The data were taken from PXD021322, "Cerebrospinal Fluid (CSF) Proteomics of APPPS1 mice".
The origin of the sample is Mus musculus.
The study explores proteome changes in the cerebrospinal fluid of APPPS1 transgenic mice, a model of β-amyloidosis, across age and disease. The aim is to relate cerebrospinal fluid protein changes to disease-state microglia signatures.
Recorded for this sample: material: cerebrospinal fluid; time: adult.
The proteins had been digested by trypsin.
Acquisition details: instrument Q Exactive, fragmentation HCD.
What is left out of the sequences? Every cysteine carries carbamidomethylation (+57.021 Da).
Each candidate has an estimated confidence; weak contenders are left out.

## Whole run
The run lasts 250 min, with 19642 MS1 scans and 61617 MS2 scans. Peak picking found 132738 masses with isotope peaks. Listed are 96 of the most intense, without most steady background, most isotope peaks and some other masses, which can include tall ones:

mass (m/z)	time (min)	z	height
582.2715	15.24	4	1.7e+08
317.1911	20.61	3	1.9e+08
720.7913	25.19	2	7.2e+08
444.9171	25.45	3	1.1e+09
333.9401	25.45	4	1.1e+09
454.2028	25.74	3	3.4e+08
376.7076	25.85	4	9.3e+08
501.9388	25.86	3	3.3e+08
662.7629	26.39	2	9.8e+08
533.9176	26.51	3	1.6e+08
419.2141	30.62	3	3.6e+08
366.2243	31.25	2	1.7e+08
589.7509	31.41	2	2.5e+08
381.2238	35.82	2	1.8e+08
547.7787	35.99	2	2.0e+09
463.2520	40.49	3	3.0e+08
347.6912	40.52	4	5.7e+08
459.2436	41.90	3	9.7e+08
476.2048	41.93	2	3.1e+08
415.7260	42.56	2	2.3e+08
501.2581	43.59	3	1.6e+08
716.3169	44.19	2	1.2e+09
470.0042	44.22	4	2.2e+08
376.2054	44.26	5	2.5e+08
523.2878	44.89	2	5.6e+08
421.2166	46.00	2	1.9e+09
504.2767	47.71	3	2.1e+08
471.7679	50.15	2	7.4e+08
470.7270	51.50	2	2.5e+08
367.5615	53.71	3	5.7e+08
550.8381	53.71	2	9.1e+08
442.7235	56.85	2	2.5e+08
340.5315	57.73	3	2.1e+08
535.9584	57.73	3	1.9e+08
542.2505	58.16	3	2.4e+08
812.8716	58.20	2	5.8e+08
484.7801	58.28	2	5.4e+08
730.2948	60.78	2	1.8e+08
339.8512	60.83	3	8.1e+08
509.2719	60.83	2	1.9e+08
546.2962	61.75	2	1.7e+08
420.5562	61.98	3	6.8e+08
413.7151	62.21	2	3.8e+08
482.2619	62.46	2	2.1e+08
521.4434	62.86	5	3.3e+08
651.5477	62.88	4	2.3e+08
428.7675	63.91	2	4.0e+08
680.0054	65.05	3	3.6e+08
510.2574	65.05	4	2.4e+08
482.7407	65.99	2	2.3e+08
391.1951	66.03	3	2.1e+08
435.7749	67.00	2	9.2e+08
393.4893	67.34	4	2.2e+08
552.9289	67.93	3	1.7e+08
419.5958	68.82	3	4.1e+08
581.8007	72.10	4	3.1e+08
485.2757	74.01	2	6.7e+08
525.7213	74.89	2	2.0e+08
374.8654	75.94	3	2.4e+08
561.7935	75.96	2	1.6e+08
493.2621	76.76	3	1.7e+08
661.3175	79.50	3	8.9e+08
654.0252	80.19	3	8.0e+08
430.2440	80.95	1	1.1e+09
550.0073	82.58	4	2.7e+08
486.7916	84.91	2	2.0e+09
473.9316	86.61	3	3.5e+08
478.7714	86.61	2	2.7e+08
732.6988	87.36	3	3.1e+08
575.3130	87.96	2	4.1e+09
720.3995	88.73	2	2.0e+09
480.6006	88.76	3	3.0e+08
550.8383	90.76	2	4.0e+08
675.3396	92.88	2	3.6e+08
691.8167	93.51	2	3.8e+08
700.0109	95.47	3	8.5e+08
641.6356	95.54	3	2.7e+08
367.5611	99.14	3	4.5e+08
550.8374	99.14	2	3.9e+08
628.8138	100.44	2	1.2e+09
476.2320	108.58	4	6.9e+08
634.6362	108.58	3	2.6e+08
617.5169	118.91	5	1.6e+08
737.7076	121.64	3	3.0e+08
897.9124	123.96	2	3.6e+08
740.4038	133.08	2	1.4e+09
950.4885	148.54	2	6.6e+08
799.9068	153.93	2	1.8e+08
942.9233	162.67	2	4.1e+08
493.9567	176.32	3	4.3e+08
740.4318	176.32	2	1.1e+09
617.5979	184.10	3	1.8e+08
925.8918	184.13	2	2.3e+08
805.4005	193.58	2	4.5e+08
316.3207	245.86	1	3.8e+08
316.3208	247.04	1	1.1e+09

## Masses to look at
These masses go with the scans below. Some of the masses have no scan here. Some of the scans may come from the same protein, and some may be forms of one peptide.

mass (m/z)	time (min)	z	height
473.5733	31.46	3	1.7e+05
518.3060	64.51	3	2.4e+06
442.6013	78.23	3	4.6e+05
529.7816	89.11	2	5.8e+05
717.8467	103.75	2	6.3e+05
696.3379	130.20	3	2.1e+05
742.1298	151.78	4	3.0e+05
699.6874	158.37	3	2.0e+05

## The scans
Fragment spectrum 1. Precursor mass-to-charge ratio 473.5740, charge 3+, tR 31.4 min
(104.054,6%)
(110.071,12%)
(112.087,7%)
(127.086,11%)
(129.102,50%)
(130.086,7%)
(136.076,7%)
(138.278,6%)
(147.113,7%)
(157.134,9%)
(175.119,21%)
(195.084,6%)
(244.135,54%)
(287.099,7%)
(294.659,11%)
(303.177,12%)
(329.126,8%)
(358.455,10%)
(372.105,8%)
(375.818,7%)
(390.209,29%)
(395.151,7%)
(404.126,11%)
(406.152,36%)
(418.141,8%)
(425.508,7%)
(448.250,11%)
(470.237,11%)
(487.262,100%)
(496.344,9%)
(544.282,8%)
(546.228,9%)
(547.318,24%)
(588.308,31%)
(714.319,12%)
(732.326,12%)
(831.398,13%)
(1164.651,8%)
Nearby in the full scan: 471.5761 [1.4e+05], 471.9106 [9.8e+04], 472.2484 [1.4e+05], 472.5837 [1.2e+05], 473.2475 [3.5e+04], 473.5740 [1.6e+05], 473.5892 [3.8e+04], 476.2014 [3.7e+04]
Fragment matches: 175.12 [y1 +R], 390.21 [y4 +GSA], 487.26 [y5 +P], 244.14 [y5²⁺], 588.31 [y6 +T], 294.66 [y6²⁺], 546.23 [b5], 732.33 [b7 +VS], 831.40 [b8 +V], 470.24 [y5-NH3], 714.32 [b7-H2O], 287.10 [int GND], 418.14 [int MGND], 104.05 [immonium M], 112.09 [immonium R-NH3]
Shortlist: {"KMGNDVSVTPGSAR": "very likely, 90%"}
Protein: Inter-alpha-trypsin inhibitor heavy chain H5 (Itih5, Q8BJD1)

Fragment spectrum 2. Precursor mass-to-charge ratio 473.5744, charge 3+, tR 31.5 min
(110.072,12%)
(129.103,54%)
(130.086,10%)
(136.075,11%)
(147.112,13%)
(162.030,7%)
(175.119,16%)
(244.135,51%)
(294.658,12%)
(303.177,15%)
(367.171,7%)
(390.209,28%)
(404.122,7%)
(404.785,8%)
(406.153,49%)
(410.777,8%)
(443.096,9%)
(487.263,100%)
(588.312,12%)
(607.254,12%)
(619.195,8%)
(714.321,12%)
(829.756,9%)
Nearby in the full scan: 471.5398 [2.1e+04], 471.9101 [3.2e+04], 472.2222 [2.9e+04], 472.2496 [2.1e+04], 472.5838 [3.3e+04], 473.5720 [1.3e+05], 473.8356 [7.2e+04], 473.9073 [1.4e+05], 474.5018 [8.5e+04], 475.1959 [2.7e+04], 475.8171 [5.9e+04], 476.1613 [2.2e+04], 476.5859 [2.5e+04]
The same precursor as scan 1 and at about the same time. The peaks in common include scan 1's y1, y4, y5, y5²⁺, y6 and y6²⁺.
Fragment matches: 175.12 [y1 +R], 390.21 [y4 +GSA], 487.26 [y5 +P], 244.14 [y5²⁺], 588.31 [y6 +T], 294.66 [y6²⁺], 714.32 [b7-H2O]
Shortlist: {"KMGNDVSVTPGSAR": "very likely, 90%"}
Protein: Inter-alpha-trypsin inhibitor heavy chain H5 (Itih5, Q8BJD1)

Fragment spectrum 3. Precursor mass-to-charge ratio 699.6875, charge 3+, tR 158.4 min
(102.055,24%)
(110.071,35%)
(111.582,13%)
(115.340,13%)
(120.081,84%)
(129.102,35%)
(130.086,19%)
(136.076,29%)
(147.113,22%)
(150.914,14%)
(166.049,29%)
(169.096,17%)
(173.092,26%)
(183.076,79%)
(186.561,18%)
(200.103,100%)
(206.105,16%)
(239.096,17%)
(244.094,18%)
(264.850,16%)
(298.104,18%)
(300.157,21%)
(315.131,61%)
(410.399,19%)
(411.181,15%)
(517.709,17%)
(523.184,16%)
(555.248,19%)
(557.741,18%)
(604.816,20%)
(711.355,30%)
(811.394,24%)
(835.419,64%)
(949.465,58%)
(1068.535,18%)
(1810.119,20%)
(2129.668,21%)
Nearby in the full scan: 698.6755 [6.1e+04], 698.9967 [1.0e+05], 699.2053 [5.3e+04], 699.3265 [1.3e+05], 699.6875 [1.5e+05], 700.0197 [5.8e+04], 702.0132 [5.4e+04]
Fragment matches: 147.11 [y1 +K], 811.39 [y7], 604.82 [y10²⁺ +HFL], 835.42 [y14²⁺], 949.47 [y16²⁺ +DL], 200.10 [b2 +AQ], 315.13 [b3 +D], 129.10 [y1-H2O], 130.09 [y1-NH3], 183.08 [b2-NH3], 298.10 [b3-NH3], 411.18 [b4-NH3], 244.09 [int QD], 300.16 [int DLA], 110.07 [immonium H], 120.08 [immonium F], 136.08 [immonium Y]
Shortlist: {"AQDLALNYHFLTPFTSMK": "very likely, 90%"}
Protein: Inter-alpha-trypsin inhibitor heavy chain H5 (Itih5, Q8BJD1)

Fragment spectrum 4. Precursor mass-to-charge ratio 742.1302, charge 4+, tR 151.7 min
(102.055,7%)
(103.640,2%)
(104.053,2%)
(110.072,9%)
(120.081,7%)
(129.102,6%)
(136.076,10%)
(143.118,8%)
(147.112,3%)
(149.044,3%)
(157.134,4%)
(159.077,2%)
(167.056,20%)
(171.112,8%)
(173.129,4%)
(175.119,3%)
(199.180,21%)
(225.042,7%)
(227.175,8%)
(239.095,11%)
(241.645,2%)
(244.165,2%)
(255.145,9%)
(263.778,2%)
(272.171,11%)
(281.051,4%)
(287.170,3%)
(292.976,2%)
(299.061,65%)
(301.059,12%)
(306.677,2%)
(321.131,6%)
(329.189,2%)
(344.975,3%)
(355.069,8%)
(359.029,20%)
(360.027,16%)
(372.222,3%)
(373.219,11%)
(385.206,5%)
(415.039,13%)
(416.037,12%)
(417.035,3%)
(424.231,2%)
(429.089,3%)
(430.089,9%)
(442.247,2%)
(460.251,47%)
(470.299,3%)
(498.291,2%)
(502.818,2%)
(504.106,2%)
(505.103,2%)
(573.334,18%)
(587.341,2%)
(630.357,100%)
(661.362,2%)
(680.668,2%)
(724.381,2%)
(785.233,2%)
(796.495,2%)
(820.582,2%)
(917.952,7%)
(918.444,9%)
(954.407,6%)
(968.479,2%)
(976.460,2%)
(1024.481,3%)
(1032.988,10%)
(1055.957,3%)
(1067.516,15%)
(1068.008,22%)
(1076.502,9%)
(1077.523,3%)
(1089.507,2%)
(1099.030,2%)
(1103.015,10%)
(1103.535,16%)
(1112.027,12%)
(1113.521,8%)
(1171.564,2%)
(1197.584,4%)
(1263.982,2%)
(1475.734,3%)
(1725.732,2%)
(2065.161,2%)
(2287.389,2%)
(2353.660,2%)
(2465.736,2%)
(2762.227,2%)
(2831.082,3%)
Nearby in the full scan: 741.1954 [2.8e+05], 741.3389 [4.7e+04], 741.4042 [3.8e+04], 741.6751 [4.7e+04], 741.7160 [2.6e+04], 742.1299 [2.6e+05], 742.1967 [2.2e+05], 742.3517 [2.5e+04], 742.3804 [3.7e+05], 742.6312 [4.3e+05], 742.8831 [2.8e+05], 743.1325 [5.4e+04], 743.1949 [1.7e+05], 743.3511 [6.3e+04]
Fragment matches: 175.12 [y1 +R], 272.17 [y2 +P], 373.22 [y3 +T], 460.25 [y4 +S], 573.33 [y5 +L], 287.17 [y5²⁺], 630.36 [y6 +G], 372.22 [y7²⁺ +L], 227.18 [b2 +LI], 498.29 [b5 +DGV], 661.36 [b6 +Y], 1475.73 [b13], 917.95 [b16²⁺ +PFD], 968.48 [b17²⁺ +T], 1032.99 [b18²⁺ +E], 1076.50 [b19²⁺ +S], 1112.03 [b20²⁺ +A], 255.15 [y2-NH3], 442.25 [y4-H2O], 306.68 [y6-H2O²⁺], 1024.48 [b18-NH3²⁺], 1067.52 [b19-H2O²⁺], 1068.01 [b19-NH3²⁺], 1103.02 [b20-H2O²⁺], 1103.54 [b20-NH3²⁺], 199.18 [a2], 470.30 [a5], 143.12 [int LG-CO], 159.08 [int AS], 171.11 [int LG], 385.21 [int IDGV], 102.06 [immonium E], 110.07 [immonium H], 120.08 [immonium F], 136.08 [immonium Y]
Shortlist: {"LIDGVYKDYLASHPFDTESALGLSTPR": "near certain, 99%"}
Protein: Inter-alpha-trypsin inhibitor heavy chain H5 (Itih5, Q8BJD1)

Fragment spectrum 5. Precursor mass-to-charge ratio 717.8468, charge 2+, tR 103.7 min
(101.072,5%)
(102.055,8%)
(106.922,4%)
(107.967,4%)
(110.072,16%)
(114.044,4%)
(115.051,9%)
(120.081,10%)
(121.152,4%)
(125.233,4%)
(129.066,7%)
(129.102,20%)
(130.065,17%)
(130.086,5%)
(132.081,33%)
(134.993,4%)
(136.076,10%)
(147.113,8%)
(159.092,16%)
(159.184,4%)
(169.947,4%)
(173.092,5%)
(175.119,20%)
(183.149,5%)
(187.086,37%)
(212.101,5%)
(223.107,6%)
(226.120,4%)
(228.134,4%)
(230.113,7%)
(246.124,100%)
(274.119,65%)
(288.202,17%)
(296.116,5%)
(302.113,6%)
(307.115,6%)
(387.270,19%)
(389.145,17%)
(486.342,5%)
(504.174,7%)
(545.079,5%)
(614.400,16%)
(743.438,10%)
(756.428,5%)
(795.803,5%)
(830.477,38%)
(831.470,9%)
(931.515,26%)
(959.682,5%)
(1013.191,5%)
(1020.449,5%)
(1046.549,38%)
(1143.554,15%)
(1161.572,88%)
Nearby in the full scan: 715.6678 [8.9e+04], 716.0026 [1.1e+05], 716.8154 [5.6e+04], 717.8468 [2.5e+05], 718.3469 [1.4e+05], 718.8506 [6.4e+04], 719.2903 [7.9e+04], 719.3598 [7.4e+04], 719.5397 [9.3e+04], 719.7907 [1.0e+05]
Fragment matches: 175.12 [y1 +R], 288.20 [y2 +L], 387.27 [y3 +V], 486.34 [y4 +V], 614.40 [y5 +Q], 743.44 [y6 +E], 830.48 [y7 +S], 931.52 [y8 +T], 1046.55 [y9 +D], 1161.57 [y10 +D], 274.12 [b2 +SW], 389.15 [b3 +D], 504.17 [b4 +D], 1143.55 [y10-H2O], 246.12 [a2], 228.13 [int QV], 302.11 [int WD], 101.07 [immonium Q], 102.06 [immonium E], 159.09 [immonium W]
Shortlist: {"SWDDTSEQVVLR": "near certain, 99%"}
Protein: Inter-alpha-trypsin inhibitor heavy chain H5 (Itih5, Q8BJD1)

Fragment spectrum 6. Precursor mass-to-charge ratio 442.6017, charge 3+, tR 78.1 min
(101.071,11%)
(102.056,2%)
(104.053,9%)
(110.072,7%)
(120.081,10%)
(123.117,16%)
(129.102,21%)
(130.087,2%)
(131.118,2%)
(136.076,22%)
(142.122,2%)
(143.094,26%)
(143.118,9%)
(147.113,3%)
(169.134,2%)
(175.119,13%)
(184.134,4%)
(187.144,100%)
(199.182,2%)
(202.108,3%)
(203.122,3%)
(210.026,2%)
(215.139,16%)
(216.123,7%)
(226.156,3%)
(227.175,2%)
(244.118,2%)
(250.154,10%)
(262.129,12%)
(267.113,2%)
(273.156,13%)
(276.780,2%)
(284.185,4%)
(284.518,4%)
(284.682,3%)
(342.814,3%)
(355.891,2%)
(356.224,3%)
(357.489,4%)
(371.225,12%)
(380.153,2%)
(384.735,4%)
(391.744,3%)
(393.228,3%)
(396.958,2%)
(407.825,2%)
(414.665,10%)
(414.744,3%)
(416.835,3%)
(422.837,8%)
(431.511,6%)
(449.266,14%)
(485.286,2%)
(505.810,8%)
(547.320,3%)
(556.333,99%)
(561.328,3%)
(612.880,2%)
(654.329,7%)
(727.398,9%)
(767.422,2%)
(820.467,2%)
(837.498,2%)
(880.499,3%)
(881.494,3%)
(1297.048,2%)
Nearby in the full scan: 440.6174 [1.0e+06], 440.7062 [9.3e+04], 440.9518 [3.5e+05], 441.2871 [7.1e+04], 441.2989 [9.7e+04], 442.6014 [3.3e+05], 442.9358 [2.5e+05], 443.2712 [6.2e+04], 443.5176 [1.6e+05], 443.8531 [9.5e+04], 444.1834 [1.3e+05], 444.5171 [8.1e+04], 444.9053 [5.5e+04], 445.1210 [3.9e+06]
Fragment matches: 175.12 [y1 +R], 449.27 [y7²⁺], 505.81 [y8²⁺ +I], 556.33 [y9²⁺ +T], 371.23 [y9³⁺], 612.88 [y10²⁺ +I], 215.14 [b2 +TI], 654.33 [y5-NH3], 767.42 [y6-NH3], 880.50 [y7-NH3], 547.32 [y9-H2O²⁺], 187.14 [a2], 199.18 [int IL-CO], 227.18 [int IL], 102.06 [immonium E]
Shortlist: {"TITILINRPER": "near certain, 99%"}
Protein: Inter-alpha-trypsin inhibitor heavy chain H5 (Itih5, Q8BJD1)

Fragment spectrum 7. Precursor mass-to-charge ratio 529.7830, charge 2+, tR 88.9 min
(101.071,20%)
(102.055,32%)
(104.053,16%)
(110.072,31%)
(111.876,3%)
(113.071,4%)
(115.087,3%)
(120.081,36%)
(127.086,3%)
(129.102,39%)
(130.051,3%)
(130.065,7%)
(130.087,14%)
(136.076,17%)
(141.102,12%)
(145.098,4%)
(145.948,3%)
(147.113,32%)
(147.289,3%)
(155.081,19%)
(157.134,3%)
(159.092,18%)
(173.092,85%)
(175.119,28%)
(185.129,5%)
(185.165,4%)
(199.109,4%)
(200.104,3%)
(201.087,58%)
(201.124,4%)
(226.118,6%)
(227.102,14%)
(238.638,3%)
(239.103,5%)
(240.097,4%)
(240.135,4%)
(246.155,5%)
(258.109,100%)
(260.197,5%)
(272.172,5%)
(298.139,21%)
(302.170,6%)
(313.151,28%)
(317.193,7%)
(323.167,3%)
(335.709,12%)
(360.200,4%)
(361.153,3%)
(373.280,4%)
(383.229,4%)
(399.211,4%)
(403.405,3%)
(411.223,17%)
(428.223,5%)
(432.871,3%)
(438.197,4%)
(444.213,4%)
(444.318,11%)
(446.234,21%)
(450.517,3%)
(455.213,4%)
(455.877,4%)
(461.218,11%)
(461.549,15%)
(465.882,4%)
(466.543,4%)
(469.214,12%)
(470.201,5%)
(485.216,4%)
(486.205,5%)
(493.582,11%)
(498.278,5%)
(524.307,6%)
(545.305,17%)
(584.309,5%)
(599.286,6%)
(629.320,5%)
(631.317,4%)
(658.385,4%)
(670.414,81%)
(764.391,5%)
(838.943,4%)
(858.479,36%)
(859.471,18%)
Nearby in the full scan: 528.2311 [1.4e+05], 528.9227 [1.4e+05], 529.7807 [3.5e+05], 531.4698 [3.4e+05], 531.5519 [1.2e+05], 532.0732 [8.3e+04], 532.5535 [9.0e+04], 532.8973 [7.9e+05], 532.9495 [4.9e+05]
Fragment matches: 147.11 [y1 +K], 260.20 [y2 +L], 373.28 [y3 +I], 444.32 [y4 +A], 670.41 [y6 +PE], 335.71 [y6²⁺], 858.48 [y8 +GM], 201.09 [b2 +AE], 258.11 [b3 +G], 486.21 [b5 +MP], 129.10 [y1-H2O], 130.09 [y1-NH3], 240.10 [b3-H2O], 173.09 [a2], 157.13 [int AI-CO], 185.13 [int AI], 199.11 [int PE-CO], 227.10 [int PE], 298.14 [int PEA], 411.22 [int PEAI], 524.31 [int PEAIL], 102.06 [immonium E], 104.05 [immonium M]
Shortlist: {"AEGMPEAILK": "near certain, 99%"}
Protein: Inter-alpha-trypsin inhibitor heavy chain H5 (Itih5, Q8BJD1)

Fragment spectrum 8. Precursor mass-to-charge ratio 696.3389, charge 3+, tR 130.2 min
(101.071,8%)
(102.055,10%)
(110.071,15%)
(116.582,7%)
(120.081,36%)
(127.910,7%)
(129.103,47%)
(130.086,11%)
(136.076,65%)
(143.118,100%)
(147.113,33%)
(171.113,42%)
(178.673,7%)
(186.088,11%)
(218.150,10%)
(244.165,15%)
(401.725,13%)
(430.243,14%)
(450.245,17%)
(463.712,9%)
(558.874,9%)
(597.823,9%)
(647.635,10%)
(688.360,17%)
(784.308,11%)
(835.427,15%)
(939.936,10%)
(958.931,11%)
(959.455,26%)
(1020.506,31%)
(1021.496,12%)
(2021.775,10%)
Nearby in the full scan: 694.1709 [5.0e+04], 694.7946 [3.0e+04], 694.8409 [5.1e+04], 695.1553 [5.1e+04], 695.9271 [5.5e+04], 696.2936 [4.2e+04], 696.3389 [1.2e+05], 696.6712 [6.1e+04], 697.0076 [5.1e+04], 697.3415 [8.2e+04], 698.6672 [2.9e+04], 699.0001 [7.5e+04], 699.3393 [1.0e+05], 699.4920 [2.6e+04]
Fragment matches: 147.11 [y1 +K], 218.15 [y2 +A], 688.36 [y6], 835.43 [y7 +F], 1020.51 [y9 +GQ], 171.11 [b2 +GL], 784.31 [b7], 129.10 [y1-H2O], 130.09 [y1-NH3], 143.12 [a2], 186.09 [int GQ], 101.07 [immonium Q], 110.07 [immonium H], 120.08 [immonium F]
Shortlist: {"GLSDNCHGLLGQFLNQDAK": "very likely, 90%"}
Protein: Inter-alpha-trypsin inhibitor heavy chain H5 (Itih5, Q8BJD1)

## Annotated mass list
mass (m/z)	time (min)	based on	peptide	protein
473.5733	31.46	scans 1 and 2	KMGNDVSVTPGSAR	Itih5
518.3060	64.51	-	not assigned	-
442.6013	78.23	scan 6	TITILINRPER	Itih5
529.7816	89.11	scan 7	AEGMPEAILK	Itih5
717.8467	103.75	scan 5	SWDDTSEQVVLR	Itih5
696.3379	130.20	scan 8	GLSDNCHGLLGQFLNQDAK	Itih5
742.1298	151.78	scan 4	LIDGVYKDYLASHPFDTESALGLSTPR	Itih5
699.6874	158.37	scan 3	AQDLALNYHFLTPFTSMK	Itih5

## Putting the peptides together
- Scans 1, 2, 3, 4, 5, 6, 7 and 8: 7 peptides of Inter-alpha-trypsin inhibitor heavy chain H5 (Itih5, Q8BJD1). These scans cover residues 23-34, 551-564, 605-622, 743-753, 833-851, 871-880 and 914-940 of its 952 residues.